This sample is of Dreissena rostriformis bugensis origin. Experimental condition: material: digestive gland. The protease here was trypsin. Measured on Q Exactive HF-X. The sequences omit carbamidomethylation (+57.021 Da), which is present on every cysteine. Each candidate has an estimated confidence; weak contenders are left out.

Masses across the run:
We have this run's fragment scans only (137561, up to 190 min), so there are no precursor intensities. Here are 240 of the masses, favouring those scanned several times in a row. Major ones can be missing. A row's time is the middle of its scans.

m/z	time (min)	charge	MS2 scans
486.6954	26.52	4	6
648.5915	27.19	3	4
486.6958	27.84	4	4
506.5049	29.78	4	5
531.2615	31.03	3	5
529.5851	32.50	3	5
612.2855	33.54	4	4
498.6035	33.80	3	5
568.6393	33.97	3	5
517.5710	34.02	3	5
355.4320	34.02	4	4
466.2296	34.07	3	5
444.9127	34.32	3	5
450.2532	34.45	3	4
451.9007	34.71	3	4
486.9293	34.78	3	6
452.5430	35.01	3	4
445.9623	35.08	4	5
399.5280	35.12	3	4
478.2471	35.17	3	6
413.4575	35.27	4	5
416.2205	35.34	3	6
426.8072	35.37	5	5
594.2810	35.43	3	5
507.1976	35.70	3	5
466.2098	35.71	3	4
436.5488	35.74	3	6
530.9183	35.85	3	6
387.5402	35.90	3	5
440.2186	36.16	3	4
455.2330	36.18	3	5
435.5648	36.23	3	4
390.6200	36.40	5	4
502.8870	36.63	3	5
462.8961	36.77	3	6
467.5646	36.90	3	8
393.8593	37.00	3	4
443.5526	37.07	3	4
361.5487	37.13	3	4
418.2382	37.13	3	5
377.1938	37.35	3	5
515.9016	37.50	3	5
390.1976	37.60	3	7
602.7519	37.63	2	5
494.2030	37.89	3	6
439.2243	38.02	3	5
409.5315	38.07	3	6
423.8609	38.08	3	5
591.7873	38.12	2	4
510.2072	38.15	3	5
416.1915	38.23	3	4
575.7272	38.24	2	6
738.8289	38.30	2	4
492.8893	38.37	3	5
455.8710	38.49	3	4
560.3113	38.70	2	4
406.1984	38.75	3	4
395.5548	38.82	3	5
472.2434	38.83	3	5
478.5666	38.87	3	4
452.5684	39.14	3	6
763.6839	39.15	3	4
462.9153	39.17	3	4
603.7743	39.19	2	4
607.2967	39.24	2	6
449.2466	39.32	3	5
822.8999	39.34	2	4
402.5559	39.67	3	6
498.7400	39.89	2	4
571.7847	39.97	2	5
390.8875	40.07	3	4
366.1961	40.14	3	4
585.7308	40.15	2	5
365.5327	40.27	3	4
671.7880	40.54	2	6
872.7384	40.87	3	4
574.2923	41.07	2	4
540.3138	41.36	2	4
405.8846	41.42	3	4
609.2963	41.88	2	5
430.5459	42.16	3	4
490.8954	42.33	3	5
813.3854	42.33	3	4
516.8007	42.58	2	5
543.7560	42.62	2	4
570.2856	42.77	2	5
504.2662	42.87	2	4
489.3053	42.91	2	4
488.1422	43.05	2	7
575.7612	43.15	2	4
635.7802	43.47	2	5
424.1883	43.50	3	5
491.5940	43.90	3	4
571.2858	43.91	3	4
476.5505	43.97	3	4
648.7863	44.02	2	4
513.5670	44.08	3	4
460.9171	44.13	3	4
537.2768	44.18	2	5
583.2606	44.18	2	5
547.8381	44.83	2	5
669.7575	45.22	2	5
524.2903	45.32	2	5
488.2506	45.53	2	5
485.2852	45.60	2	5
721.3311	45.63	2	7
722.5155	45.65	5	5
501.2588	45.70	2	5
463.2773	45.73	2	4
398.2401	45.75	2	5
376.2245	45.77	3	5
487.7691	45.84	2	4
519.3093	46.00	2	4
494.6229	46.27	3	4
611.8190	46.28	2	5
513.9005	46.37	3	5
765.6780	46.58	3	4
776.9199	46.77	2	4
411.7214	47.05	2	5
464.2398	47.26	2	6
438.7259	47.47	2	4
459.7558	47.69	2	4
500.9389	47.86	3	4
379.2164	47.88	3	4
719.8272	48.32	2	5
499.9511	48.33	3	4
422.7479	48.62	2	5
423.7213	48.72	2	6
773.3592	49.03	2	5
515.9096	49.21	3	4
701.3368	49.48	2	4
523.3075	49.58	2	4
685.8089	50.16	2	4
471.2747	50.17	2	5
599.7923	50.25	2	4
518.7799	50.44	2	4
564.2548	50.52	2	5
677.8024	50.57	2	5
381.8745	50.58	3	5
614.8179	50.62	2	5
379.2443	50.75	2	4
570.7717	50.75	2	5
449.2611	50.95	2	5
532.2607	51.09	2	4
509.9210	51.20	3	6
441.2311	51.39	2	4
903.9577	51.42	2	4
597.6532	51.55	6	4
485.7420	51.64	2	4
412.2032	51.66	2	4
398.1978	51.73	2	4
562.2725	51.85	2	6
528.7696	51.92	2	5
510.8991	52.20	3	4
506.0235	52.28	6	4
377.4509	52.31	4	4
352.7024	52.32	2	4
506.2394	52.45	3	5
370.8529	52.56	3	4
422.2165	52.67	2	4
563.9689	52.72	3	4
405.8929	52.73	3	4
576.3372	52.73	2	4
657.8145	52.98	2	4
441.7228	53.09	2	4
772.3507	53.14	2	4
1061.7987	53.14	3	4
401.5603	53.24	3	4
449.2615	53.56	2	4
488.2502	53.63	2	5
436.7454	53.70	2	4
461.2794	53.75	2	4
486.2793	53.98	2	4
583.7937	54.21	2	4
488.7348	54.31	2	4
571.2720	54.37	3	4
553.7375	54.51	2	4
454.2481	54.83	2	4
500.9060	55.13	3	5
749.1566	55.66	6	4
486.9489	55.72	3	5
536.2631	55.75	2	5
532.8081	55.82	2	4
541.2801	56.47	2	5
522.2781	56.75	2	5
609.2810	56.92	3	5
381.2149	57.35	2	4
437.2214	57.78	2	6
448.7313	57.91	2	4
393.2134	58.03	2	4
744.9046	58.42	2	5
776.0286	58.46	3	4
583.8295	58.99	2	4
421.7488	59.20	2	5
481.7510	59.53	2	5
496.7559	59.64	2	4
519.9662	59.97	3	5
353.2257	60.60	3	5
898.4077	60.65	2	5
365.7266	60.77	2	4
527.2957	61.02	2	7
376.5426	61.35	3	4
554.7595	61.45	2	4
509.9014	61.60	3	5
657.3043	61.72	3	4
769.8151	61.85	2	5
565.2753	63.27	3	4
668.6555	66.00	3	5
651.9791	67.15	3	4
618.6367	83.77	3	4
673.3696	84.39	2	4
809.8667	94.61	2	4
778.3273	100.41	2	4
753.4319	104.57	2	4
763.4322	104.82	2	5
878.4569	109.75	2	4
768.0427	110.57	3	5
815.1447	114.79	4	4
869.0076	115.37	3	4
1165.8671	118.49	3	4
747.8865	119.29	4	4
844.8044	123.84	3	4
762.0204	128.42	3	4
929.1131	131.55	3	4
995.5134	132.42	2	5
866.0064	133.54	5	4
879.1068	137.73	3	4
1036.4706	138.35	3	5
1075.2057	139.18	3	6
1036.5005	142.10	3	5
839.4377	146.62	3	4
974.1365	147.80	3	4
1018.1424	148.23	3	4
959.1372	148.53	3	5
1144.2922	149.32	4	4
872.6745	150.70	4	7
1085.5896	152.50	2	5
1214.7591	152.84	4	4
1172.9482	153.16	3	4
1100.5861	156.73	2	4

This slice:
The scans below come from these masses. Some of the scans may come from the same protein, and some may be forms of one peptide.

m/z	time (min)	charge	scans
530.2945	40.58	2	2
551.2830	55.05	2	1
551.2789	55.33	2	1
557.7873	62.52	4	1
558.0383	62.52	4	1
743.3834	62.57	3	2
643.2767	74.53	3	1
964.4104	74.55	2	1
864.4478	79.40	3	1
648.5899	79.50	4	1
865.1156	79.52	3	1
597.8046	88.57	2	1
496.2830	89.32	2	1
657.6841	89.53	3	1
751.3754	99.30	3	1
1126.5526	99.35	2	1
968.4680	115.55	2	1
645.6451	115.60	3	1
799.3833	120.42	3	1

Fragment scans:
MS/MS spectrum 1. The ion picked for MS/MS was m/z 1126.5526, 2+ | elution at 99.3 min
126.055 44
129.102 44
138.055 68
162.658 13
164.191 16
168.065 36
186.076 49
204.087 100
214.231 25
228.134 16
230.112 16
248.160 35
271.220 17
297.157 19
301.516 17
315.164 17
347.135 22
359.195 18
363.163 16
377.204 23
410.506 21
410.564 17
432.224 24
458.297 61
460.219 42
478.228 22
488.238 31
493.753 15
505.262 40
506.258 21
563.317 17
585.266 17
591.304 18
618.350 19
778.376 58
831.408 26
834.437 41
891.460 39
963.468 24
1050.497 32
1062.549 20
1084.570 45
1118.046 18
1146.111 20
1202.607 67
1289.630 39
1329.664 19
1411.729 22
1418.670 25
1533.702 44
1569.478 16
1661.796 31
Peak annotations:
129.102 y1-H2O
228.134 b3
248.160 y2
297.157 b4-H2O
315.164 b4
359.195 y3-H2O
377.204 y3
460.219 b5-H2O
478.228 b5
488.238 y4-NH3
505.262 y4
563.317 a6
585.266 internal PDVLC
591.304 b6
618.350 y5
778.376 y6
831.408 y14 2+
834.437 b8
891.460 y7
963.468 b9
1050.497 b10
1118.046 precursor-NH3 2+
1202.607 y10
1289.630 y11
1418.670 y12
1533.702 y13
1661.796 y14
Assignment: GGLSYLKDESPDVLCIQETK (fairly high)
Protein: DNA-(apurinic or apyrimidinic site) endonuclease (DPMN_041028, A0A9D4HVQ8, Dreissena polymorpha)

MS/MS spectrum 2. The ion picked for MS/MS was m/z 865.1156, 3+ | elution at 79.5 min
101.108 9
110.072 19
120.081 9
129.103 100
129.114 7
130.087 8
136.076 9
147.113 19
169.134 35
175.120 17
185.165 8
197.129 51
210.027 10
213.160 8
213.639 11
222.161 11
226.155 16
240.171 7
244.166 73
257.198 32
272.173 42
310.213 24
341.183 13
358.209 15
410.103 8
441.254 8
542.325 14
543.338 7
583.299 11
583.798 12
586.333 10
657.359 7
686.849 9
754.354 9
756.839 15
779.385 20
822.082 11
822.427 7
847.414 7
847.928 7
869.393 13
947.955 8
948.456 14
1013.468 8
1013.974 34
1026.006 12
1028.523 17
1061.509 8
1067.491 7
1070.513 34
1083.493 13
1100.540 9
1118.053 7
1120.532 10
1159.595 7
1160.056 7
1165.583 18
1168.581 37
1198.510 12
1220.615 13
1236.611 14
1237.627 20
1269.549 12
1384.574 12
Peak annotations:
101.108 a1
110.072 imm H
129.103 b2 2+
130.087 y1-NH3
147.113 y1
226.155 y2-H2O
240.171 b2-NH3
244.166 y2
257.198 b2
310.213 internal PVI
341.183 y3-NH3
358.209 y3
441.254 internal PVIM
542.325 y5
583.299 y10 2+
583.798 y10 2+ isotope
657.359 y6
947.955 y17 2+
948.456 y17 2+ isotope
1013.468 y18 2+
1013.974 y18 2+ isotope
1028.523 y9
1061.509 y19-NH3 2+
1165.583 y10
1236.611 y11
Assignment: KKPVIMCGDLNVAHQ(+0.98)EIDIANPK isolated at M+2 (medium)
Protein: DNA-(apurinic or apyrimidinic site) endonuclease (DPMN_041028, A0A9D4HVQ8, Dreissena polymorpha), if the peptide is right

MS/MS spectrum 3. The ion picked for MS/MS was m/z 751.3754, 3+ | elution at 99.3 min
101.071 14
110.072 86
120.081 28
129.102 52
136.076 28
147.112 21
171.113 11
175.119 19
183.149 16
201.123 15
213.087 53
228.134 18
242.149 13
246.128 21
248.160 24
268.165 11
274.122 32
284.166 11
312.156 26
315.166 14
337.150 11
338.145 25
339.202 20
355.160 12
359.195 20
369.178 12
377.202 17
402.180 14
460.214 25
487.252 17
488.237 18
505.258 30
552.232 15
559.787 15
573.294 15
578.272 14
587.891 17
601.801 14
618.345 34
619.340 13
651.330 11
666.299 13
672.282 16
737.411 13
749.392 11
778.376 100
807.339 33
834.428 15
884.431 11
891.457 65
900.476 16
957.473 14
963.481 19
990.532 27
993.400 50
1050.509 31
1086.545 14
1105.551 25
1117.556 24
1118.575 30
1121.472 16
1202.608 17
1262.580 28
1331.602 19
The same neutral mass as scan 1, at another charge and at about the same time. Recurring here: scan 1's b10, y2, y3, y4, y5, y6, y7 and y10.
Peak annotations:
101.071 imm Q
129.102 y1-H2O
136.076 imm Y
147.112 y1
171.113 internal GL
201.123 internal LS
213.087 internal PD
228.134 b3
242.149 internal IQ
246.128 internal LC-CO
248.160 y2
274.122 internal LC
312.156 internal PDV
315.166 b4
359.195 y3-H2O
377.202 y3
402.180 internal CIQ
460.214 b5-H2O
487.252 y4-H2O
488.237 y4-NH3
505.258 y4
601.801 y10 2+
618.345 y5
778.376 y6
834.428 b8
891.457 y7
963.481 b9
990.532 y8
1050.509 b10
1105.551 y9
1202.608 y10
1262.580 b12
Assignment: GGLSYLKDESPDVLCIQETK (high)
Protein: DNA-(apurinic or apyrimidinic site) endonuclease (DPMN_041028, A0A9D4HVQ8, Dreissena polymorpha)

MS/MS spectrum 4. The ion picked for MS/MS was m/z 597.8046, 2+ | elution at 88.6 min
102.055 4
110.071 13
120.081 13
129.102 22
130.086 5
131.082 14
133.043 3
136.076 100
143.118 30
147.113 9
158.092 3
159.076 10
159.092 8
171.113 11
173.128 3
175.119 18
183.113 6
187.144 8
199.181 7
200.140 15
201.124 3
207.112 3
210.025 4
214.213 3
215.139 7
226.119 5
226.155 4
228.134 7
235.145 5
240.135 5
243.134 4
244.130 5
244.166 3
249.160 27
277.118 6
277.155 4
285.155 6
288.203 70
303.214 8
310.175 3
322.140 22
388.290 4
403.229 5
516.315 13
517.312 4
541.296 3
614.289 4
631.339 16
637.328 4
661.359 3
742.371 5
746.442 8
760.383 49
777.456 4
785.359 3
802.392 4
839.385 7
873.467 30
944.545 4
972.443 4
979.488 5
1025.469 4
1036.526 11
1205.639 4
Peak annotations:
102.055 imm E
131.082 a2
136.076 imm Y
158.092 y1-NH3
159.076 b2
175.119 y1
215.139 internal IE-CO
243.134 internal IE
249.160 internal YI-CO
277.155 internal YI
288.203 y2
322.140 b3
403.229 y3
516.315 y4
631.339 y5
742.371 y6-H2O
760.383 y6
873.467 y7
1036.526 y8
Assignment: SAYIEDIDIR (high)
Protein: Beta-glucuronidase (DPMN_007002, A0A9D4MWH5, Dreissena polymorpha)

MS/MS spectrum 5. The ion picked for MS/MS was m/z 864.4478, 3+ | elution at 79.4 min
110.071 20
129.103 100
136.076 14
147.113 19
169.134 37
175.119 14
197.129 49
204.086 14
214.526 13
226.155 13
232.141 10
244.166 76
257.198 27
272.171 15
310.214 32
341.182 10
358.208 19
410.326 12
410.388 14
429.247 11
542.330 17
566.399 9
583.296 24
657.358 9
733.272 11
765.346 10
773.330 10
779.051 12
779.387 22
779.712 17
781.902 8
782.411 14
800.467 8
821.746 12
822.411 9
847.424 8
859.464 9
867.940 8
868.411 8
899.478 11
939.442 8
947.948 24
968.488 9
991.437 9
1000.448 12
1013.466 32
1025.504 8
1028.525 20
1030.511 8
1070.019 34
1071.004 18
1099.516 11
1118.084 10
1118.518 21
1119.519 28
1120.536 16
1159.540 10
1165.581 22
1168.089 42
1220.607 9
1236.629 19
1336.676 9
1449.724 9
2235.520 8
Peak annotations:
110.071 imm H
129.103 b2 2+
147.113 y1
169.134 internal PV-CO
197.129 internal PV
226.155 y2-H2O
244.166 y2
257.198 b2
310.214 internal PVI
341.182 y3-NH3
358.208 y3
429.247 y4
542.330 y5
566.399 b5
583.296 y10 2+
657.358 y6
779.051 y21 3+
779.387 y21 3+ isotope
781.902 y14 2+
782.411 b14 2+
821.746 y22 3+
867.940 y16 2+
899.478 y8
939.442 y17-NH3 2+
947.948 y17 2+
1013.466 y18 2+
1025.504 b18 2+
1028.525 y9
1070.019 y19 2+
1159.540 y21-NH3 2+
1165.581 y10
1168.089 y21 2+
1236.629 y11
1449.724 y13
Assignment: KKPVIMCGDLNVAHQ(+0.98)EIDIANPK (high)
Protein: DNA-(apurinic or apyrimidinic site) endonuclease (DPMN_041028, A0A9D4HVQ8, Dreissena polymorpha)

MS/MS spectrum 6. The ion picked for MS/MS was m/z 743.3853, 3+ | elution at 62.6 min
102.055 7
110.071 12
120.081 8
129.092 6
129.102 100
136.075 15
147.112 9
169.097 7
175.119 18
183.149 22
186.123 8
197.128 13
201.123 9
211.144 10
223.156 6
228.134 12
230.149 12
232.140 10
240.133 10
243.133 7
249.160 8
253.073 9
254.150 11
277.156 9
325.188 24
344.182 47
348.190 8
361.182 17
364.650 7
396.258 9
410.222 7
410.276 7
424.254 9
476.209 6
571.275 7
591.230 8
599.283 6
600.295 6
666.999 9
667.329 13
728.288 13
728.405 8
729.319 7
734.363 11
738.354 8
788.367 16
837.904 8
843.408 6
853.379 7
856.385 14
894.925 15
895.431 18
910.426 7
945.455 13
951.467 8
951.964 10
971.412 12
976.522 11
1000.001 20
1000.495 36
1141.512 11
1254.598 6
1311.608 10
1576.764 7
Peak annotations:
102.055 imm E
110.071 imm H
136.075 imm Y
175.119 y1
228.134 internal GLG
230.149 b2
232.140 y2
325.188 internal PLN
361.182 y3
364.650 y6 2+
424.254 internal PLNV
476.209 y4
591.230 y5
666.999 y18 3+
667.329 y18 3+ isotope
728.288 y6
788.367 y14 2+
837.904 y15 2+
856.385 y7
894.925 y16 2+
895.431 y16 2+ isotope
951.467 y17 2+
951.964 y17 2+ isotope
971.412 y8
1000.001 y18 2+
1000.495 y18 2+ isotope
1141.512 y10
1254.598 y11
1311.608 y12
Assignment: TKPLNVTYGLGIDKHDDEGR (high)
Protein: DNA-(apurinic or apyrimidinic site) endonuclease (DPMN_041028, A0A9D4HVQ8, Dreissena polymorpha)

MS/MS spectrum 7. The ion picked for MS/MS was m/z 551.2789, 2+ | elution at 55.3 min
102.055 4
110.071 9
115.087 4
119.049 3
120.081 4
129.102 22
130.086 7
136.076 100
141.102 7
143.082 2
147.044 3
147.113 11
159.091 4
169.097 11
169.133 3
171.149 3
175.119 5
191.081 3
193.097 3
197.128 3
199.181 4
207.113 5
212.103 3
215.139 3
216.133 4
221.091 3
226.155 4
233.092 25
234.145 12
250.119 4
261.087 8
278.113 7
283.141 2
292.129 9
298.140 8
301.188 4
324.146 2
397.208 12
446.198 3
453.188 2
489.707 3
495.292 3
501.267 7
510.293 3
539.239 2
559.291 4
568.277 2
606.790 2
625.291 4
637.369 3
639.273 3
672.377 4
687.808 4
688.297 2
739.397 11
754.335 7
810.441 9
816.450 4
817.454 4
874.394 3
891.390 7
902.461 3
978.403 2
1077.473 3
Peak annotations:
129.102 y1-H2O
130.086 y1-NH3
136.076 imm Y
147.113 y1
193.097 internal GY-CO
216.133 y2-H2O
221.091 internal GY
234.145 y2
292.129 b3
397.208 y3
510.293 y4
739.397 y7
810.441 y8
Assignment: AGYAGTAIYSK (fairly high)
Protein: DNA-(apurinic or apyrimidinic site) endonuclease (DPMN_041028, A0A9D4HVQ8, Dreissena polymorpha)
Likely co-fragmented peptide: YNPAEWHENNYSK (3+), giving b2 278.113, y5 625.291, y6 754.335, y7 891.390, y8 1077.473

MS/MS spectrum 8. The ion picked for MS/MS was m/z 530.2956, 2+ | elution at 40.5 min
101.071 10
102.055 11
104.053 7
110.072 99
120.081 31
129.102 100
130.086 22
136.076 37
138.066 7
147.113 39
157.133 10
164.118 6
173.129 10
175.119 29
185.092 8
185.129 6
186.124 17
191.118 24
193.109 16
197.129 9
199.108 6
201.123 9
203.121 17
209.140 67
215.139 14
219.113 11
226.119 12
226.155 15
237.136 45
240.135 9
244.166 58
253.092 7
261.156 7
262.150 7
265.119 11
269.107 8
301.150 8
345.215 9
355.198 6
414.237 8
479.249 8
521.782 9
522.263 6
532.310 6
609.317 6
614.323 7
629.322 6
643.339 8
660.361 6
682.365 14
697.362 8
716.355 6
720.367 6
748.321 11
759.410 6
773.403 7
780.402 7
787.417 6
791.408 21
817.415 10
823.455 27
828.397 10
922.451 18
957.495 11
Peak annotations:
110.072 imm H
129.102 y1-H2O
130.086 y1-NH3
136.076 imm Y
147.113 y1
173.129 internal VT-CO
197.129 internal TL-H2O
199.108 internal TP
201.123 internal VT
209.140 a2
215.139 internal TL
226.155 y2-H2O
237.136 b2
244.166 y2
265.119 internal YT
345.215 y3
479.249 internal TLYT
521.782 precursor-NH3 2+
609.317 y5
614.323 b5
697.362 b6-H2O
823.455 y7
Assignment: HVTLYTTPK (high)
Protein: Beta-glucuronidase (DPMN_007002, A0A9D4MWH5, Dreissena polymorpha)

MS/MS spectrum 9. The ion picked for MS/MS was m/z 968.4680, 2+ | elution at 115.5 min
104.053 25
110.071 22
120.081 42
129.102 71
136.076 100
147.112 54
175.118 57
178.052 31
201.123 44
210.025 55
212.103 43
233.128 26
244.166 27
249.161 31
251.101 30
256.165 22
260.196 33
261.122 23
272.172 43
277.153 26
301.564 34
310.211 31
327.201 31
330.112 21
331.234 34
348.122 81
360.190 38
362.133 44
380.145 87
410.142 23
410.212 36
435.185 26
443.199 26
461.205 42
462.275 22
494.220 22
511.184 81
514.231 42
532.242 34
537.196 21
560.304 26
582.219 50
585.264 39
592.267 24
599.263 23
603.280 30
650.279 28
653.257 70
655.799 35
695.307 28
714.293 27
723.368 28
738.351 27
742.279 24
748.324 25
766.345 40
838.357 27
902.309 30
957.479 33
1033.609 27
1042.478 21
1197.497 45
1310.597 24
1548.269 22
Peak annotations:
104.053 imm M
110.071 imm H
129.102 y1-H2O
136.076 imm Y
147.112 y1
260.196 y2
331.234 y3
462.275 y4
494.220 internal HCPV
599.263 b11 2+
655.799 b12 2+
723.368 y12 2+
742.279 b7
838.357 b15 2+
902.309 b8
1033.609 y9
1197.497 b11
1310.597 b12
Assignment: DVMGSDHCPVVLYMAIK isolated at M+1 (high)
Protein: DNA-(apurinic or apyrimidinic site) endonuclease (DPMN_041028, A0A9D4HVQ8, Dreissena polymorpha)

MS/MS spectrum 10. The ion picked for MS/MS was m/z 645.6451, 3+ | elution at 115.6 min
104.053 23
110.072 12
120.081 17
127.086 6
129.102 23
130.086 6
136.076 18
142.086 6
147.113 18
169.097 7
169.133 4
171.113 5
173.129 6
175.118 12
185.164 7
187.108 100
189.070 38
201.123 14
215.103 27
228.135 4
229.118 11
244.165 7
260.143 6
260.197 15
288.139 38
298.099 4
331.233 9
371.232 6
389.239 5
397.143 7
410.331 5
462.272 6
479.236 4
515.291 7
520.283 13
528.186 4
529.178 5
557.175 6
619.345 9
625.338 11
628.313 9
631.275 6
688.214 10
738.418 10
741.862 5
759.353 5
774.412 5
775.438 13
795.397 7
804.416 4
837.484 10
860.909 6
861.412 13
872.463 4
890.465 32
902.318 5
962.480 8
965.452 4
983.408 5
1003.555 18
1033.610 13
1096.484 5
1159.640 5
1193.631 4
Peak annotations:
104.053 imm M
110.072 imm H
129.102 y1-H2O
130.086 y1-NH3
136.076 imm Y
147.113 y1
187.108 a2
189.070 internal MG
215.103 b2
260.197 y2
288.139 internal VMG
298.099 internal HC
331.233 y3
397.143 internal GSDH
462.272 y4
625.338 y5
738.418 y6
795.397 y14 2+
837.484 y7
860.909 y15 2+
902.318 b8
1033.610 y9
1193.631 y10
Assignment: DVMGSDHCPVVLYMAIK (high)
Protein: DNA-(apurinic or apyrimidinic site) endonuclease (DPMN_041028, A0A9D4HVQ8, Dreissena polymorpha)

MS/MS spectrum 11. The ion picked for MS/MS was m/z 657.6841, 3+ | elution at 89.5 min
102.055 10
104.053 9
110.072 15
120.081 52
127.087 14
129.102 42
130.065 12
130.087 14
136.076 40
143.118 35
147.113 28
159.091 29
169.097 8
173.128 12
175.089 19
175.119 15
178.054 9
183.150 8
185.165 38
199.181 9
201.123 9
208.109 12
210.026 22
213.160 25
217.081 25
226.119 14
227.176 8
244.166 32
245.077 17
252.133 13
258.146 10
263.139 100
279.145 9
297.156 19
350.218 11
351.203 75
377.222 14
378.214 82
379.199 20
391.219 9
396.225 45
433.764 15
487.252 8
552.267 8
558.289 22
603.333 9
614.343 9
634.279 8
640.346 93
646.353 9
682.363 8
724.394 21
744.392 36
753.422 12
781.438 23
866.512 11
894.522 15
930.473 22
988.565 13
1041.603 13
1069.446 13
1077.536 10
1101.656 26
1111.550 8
Peak annotations:
102.055 imm E
120.081 imm F
129.102 y1-H2O
130.087 y1-NH3
147.113 y1
159.091 imm W
226.119 b2-H2O
244.166 y2
258.146 internal SVA
297.156 b5-H2O 2+
391.219 b7 2+
487.252 y4
558.289 y5
614.343 b10 2+
682.363 b6
744.392 y7
781.438 b7
894.522 b8
930.473 y8
1041.603 b9
1077.536 y9
Assignment: DKNRPAVIFWSVANEPK (high)
Protein: Beta-glucuronidase (DPMN_007002, A0A9D4MWH5, Dreissena polymorpha)

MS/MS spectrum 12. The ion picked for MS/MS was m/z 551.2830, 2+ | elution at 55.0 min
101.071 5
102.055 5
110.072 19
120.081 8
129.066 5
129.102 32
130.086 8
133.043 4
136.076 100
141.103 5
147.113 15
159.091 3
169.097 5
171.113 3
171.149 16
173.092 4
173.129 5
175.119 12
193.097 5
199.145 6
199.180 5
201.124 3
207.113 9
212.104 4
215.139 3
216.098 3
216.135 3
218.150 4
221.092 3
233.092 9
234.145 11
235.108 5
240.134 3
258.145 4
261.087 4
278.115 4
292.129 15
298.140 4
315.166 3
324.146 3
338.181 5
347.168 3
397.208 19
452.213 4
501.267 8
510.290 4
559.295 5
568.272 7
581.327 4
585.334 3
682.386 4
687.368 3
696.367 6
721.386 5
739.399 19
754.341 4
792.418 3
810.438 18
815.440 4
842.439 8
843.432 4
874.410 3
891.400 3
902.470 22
The same precursor as scan 7 and at about the same time. The peaks in common include scan 7's b3, y1, y2, y3, y4, y7 and y8.
Peak annotations:
101.071 a2
129.066 b2
129.102 y1-H2O
130.086 y1-NH3
136.076 imm Y
147.113 y1
173.092 internal TA
193.097 internal GY-CO
207.113 internal YA-CO
216.135 y2-H2O
221.092 internal GY
234.145 y2
235.108 internal YA
292.129 b3
397.208 y3
510.290 y4
581.327 y5
721.386 y7-H2O
739.399 y7
792.418 y8-H2O
810.438 y8
Assignment: AGYAGTAIYSK (high)
Protein: DNA-(apurinic or apyrimidinic site) endonuclease (DPMN_041028, A0A9D4HVQ8, Dreissena polymorpha)

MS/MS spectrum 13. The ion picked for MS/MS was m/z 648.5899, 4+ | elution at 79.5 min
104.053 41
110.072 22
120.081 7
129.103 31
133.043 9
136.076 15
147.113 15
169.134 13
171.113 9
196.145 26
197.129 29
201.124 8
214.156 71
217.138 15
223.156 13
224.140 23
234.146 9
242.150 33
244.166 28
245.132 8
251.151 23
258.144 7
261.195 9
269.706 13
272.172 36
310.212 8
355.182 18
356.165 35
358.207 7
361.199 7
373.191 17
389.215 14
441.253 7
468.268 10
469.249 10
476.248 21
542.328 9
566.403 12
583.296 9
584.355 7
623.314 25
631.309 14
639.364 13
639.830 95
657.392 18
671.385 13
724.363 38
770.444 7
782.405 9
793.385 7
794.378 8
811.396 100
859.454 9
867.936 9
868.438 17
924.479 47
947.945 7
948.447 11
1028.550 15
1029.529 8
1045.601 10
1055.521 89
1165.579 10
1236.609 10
Same neutral mass as scan 5, in a different charge state and at about the same time. Shared peaks include that scan's y2, y3, y5, y10, y10 2+, y11, y16 2+ and y17 2+.
Peak annotations:
104.053 imm M
110.072 imm H
129.103 b2 2+
133.043 imm C(cam)
147.113 y1
244.166 y2
358.207 y3
476.248 b13 3+
542.328 y5
566.403 b5
583.296 y10 2+
770.444 y7
782.405 b14 2+
867.936 y16 2+
868.438 y16 2+ isotope
947.945 y17 2+
948.447 y17 2+ isotope
1029.529 b9
1165.579 y10
1236.609 y11
Assignment: KKPVIMCGDLNVAHQ(+0.98)EIDIANPK (fairly high)
Protein: DNA-(apurinic or apyrimidinic site) endonuclease (DPMN_041028, A0A9D4HVQ8, Dreissena polymorpha)

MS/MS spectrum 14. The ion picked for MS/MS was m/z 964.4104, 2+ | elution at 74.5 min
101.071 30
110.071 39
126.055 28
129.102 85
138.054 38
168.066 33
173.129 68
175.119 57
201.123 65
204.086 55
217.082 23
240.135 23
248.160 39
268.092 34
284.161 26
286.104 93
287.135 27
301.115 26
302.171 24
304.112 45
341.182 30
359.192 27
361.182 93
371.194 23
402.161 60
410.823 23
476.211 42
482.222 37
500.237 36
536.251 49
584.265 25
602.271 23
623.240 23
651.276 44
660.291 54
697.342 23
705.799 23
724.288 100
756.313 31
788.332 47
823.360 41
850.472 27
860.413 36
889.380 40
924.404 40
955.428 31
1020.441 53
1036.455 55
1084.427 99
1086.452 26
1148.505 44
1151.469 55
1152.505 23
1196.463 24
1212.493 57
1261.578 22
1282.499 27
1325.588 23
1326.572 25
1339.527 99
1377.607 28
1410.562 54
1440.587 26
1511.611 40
Peak annotations:
101.071 imm Q
110.071 imm H
129.102 y1-H2O
217.082 b2
248.160 y2
284.161 internal SLT-H2O
286.104 b3-H2O
302.171 internal SLT
304.112 b3
359.192 y3-NH3
500.237 b5-H2O
536.251 y4
651.276 y5
705.799 y12 2+
756.313 y13 2+
788.332 y6
889.380 y7
1036.455 y8
1151.469 y9
1282.499 y10
1339.527 y11
1410.562 y12
1511.611 y13
Assignment: ESSLTAGMDFTHDCQTK (high)
Protein: DNA-(apurinic or apyrimidinic site) endonuclease (DPMN_041028, A0A9D4HVQ8, Dreissena polymorpha)

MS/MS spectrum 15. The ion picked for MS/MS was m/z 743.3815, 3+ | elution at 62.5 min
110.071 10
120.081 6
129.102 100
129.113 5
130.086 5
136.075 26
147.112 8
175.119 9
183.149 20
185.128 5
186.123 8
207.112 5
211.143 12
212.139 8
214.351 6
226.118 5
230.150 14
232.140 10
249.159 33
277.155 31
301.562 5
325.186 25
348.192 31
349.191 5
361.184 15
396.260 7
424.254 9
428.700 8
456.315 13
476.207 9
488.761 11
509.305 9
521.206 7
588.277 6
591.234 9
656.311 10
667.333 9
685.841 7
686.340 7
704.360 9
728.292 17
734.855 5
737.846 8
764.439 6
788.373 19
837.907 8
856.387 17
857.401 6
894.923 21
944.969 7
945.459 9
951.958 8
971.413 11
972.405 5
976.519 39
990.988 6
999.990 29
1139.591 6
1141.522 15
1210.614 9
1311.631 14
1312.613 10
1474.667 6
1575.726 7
The same precursor as scan 6 and at about the same time. The peaks in common include scan 6's y7, y8, y10, y12, y14 2+, y15 2+, y16 2+ and y18 2+.
Peak annotations:
110.071 imm H
129.113 imm R
136.075 imm Y
175.119 y1
212.139 b2-H2O
230.150 b2
232.140 y2
325.186 internal PLN
361.184 y3
424.254 internal PLNV
428.700 y7 2+
476.207 y4
591.234 y5
656.311 y12 2+
728.292 y6
737.846 y13 2+
788.373 y14 2+
837.907 y15 2+
856.387 y7
894.923 y16 2+
971.413 y8
990.988 y18-H2O 2+
999.990 y18 2+
1141.522 y10
1311.631 y12
1474.667 y13
1575.726 y14
Assignment: TKPLNVTYGLGIDKHDDEGR (high)
Protein: DNA-(apurinic or apyrimidinic site) endonuclease (DPMN_041028, A0A9D4HVQ8, Dreissena polymorpha)

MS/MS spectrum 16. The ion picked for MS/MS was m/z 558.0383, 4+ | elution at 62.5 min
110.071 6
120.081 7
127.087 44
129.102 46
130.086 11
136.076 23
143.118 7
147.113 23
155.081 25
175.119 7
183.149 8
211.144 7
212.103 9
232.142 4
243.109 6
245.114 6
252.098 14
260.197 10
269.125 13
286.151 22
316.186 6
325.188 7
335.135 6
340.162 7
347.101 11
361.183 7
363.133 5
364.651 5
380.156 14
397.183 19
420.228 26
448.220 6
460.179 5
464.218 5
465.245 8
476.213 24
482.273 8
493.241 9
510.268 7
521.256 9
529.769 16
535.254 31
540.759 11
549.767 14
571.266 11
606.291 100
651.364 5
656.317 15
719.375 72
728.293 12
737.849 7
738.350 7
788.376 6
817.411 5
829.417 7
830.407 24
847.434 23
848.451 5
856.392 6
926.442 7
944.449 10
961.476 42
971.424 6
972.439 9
Peak annotations:
110.071 imm H
136.076 imm Y
175.119 y1
232.142 y2
361.183 y3
364.651 y6 2+
476.213 y4
571.266 y10 2+
656.317 y12 2+
728.293 y6
737.849 y13 2+
738.350 y13 2+ isotope
788.376 y14 2+
856.392 y7
971.424 y8
Assignment: TKPLNVTYGLGIDKHDDEGR isolated at M+1 (fairly high)
Protein: DNA-(apurinic or apyrimidinic site) endonuclease (DPMN_041028, A0A9D4HVQ8, Dreissena polymorpha)

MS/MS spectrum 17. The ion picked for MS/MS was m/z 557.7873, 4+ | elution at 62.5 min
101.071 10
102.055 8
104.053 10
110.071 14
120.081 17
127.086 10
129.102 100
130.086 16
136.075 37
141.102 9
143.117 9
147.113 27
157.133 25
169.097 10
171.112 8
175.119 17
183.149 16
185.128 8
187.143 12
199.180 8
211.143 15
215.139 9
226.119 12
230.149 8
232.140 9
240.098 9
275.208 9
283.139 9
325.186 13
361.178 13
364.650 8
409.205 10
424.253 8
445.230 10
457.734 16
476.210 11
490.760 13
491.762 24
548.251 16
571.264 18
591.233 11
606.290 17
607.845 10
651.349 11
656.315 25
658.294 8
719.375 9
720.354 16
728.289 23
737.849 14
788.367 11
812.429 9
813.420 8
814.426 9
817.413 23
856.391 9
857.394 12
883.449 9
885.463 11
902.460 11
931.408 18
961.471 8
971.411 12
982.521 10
The same neutral mass as scan 15, at another charge and at about the same time. The peaks in common include scan 15's y4, y5, y6, y7, y8, y12 2+, y13 2+ and y14 2+.
Peak annotations:
102.055 imm E
110.071 imm H
136.075 imm Y
175.119 y1
230.149 b2
232.140 y2
325.186 internal PLN
361.178 y3
364.650 y6 2+
424.253 internal PLNV
476.210 y4
571.264 y10 2+
591.233 y5
656.315 y12 2+
728.289 y6
737.849 y13 2+
788.367 y14 2+
856.391 y7
971.411 y8
Assignment: TKPLNVTYGLGIDKHDDEGR (high)
Protein: DNA-(apurinic or apyrimidinic site) endonuclease (DPMN_041028, A0A9D4HVQ8, Dreissena polymorpha)

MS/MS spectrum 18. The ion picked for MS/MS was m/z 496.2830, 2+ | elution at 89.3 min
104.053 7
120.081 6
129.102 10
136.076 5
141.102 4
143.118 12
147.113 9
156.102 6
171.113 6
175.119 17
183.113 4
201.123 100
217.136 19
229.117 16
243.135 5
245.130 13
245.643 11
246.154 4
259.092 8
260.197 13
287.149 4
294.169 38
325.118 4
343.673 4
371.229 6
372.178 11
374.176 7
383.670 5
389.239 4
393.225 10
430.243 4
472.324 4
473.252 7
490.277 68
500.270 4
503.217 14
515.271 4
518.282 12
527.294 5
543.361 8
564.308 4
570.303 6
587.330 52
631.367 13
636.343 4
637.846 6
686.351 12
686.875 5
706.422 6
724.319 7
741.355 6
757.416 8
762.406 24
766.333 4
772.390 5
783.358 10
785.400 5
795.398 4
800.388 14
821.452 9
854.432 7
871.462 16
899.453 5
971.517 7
Peak annotations:
136.076 imm Y
143.118 a2
171.113 b2
175.119 y1
246.154 y2
472.324 y4
543.361 y5
706.422 y6
821.452 y7
Assignment: GLDYALIAR (fairly high)
Protein: Beta-glucuronidase (DPMN_007002, A0A9D4MWH5, Dreissena polymorpha)

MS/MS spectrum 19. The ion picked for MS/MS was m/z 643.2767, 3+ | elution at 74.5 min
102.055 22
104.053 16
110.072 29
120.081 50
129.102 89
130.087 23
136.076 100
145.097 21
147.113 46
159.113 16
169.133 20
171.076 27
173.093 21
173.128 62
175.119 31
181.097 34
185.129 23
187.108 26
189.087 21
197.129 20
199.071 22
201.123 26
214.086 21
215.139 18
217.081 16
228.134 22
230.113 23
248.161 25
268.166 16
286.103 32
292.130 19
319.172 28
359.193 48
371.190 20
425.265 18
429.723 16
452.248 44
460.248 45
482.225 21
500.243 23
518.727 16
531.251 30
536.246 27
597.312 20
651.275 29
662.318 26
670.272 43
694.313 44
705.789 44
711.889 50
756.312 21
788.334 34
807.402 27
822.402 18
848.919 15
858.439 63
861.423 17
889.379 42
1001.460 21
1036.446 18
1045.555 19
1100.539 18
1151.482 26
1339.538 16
The same neutral mass as scan 14, in a different charge state and at about the same time. Recurring here: that scan's y5, y6, y7, y8, y9, y11, y12 2+ and y13 2+.
Peak annotations:
102.055 a1
104.053 imm M
110.072 imm H
120.081 imm F
129.102 y1-H2O
130.087 y1-NH3
147.113 y1
189.087 a2
199.071 b2-H2O
217.081 b2
230.113 internal TAG
248.161 y2
286.103 b3-H2O
359.193 y3-NH3
518.727 y8 2+
536.246 y4
651.275 y5
670.272 y11 2+
705.789 y12 2+
756.312 y13 2+
788.334 y6
889.379 y7
1036.446 y8
1151.482 y9
1339.538 y11
Assignment: ESSLTAGMDFTHDCQTK (high)
Protein: DNA-(apurinic or apyrimidinic site) endonuclease (DPMN_041028, A0A9D4HVQ8, Dreissena polymorpha)

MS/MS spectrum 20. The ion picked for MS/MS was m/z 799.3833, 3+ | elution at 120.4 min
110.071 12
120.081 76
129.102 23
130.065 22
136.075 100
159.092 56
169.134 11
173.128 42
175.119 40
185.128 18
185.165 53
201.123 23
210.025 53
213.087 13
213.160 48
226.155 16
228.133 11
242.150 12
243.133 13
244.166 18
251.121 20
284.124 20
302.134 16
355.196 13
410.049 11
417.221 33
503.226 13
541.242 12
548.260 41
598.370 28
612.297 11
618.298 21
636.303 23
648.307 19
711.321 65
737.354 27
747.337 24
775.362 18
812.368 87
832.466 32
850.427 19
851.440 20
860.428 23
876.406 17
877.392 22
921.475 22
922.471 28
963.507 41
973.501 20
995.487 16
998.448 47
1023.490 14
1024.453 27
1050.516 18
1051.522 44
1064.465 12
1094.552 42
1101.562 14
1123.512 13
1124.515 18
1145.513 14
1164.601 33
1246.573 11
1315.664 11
Peak annotations:
120.081 imm F
136.075 imm Y
159.092 imm W
175.119 y1
185.165 a2
213.160 b2
355.196 internal PEK
417.221 y4
548.260 y5
612.297 internal PEKEGA
711.321 y6
812.368 y7
998.448 y8
1145.513 y9
1246.573 y10
Assignment: VLYPEKEGAYTFWTYMGNAR (fairly high)
Protein: DNA-(apurinic or apyrimidinic site) endonuclease (DPMN_041028, A0A9D4HVQ8, Dreissena polymorpha)

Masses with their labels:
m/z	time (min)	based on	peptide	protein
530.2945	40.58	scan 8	HVTLYTTPK	Beta-glucuronidase (A0A9D4MWH5)
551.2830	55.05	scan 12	AGYAGTAIYSK	DNA-(apurinic or apyrimidinic site) endonuclease (A0A9D4HVQ8)
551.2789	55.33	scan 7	AGYAGTAIYSK	DNA-(apurinic or apyrimidinic site) endonuclease (A0A9D4HVQ8)
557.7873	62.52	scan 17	TKPLNVTYGLGIDKHDDEGR	DNA-(apurinic or apyrimidinic site) endonuclease (A0A9D4HVQ8)
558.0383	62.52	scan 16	TKPLNVTYGLGIDKHDDEGR isolated at M+1	DNA-(apurinic or apyrimidinic site) endonuclease (A0A9D4HVQ8)
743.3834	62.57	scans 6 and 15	TKPLNVTYGLGIDKHDDEGR	DNA-(apurinic or apyrimidinic site) endonuclease (A0A9D4HVQ8)
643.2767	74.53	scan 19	ESSLTAGMDFTHDCQTK	DNA-(apurinic or apyrimidinic site) endonuclease (A0A9D4HVQ8)
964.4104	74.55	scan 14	ESSLTAGMDFTHDCQTK	DNA-(apurinic or apyrimidinic site) endonuclease (A0A9D4HVQ8)
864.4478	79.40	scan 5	KKPVIMCGDLNVAHQ(+0.98)EIDIANPK	DNA-(apurinic or apyrimidinic site) endonuclease (A0A9D4HVQ8)
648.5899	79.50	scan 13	KKPVIMCGDLNVAHQ(+0.98)EIDIANPK	DNA-(apurinic or apyrimidinic site) endonuclease (A0A9D4HVQ8)
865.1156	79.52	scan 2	KKPVIMCGDLNVAHQ(+0.98)EIDIANPK isolated at M+2 (uncertain)	DNA-(apurinic or apyrimidinic site) endonuclease (A0A9D4HVQ8), if the peptide is right
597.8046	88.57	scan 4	SAYIEDIDIR	Beta-glucuronidase (A0A9D4MWH5)
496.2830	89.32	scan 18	GLDYALIAR	Beta-glucuronidase (A0A9D4MWH5)
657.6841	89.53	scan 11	DKNRPAVIFWSVANEPK	Beta-glucuronidase (A0A9D4MWH5)
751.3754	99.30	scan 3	GGLSYLKDESPDVLCIQETK	DNA-(apurinic or apyrimidinic site) endonuclease (A0A9D4HVQ8)
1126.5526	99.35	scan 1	GGLSYLKDESPDVLCIQETK	DNA-(apurinic or apyrimidinic site) endonuclease (A0A9D4HVQ8)
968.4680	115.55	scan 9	DVMGSDHCPVVLYMAIK isolated at M+1	DNA-(apurinic or apyrimidinic site) endonuclease (A0A9D4HVQ8)
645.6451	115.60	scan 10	DVMGSDHCPVVLYMAIK	DNA-(apurinic or apyrimidinic site) endonuclease (A0A9D4HVQ8)
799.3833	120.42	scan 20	VLYPEKEGAYTFWTYMGNAR	DNA-(apurinic or apyrimidinic site) endonuclease (A0A9D4HVQ8)

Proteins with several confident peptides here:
- Scans 1, 3, 5, 6, 7, 9, 10, 12, 13, 14, 15, 16, 17, 19 and 20: 7 peptides of DNA-(apurinic or apyrimidinic site) endonuclease (DPMN_041028, A0A9D4HVQ8, Dreissena polymorpha). These scans cover residues 78-94, 118-137, 162-192, 239-261, 291-310 and 339-355 of its 355 residues. Scan 2 may belong here too.
- Scans 4, 8, 11 and 18: 4 peptides of Beta-glucuronidase (DPMN_007002, A0A9D4MWH5, Dreissena polymorpha). These scans cover residues 216-234, 360-368 and 437-453 of its 639 residues.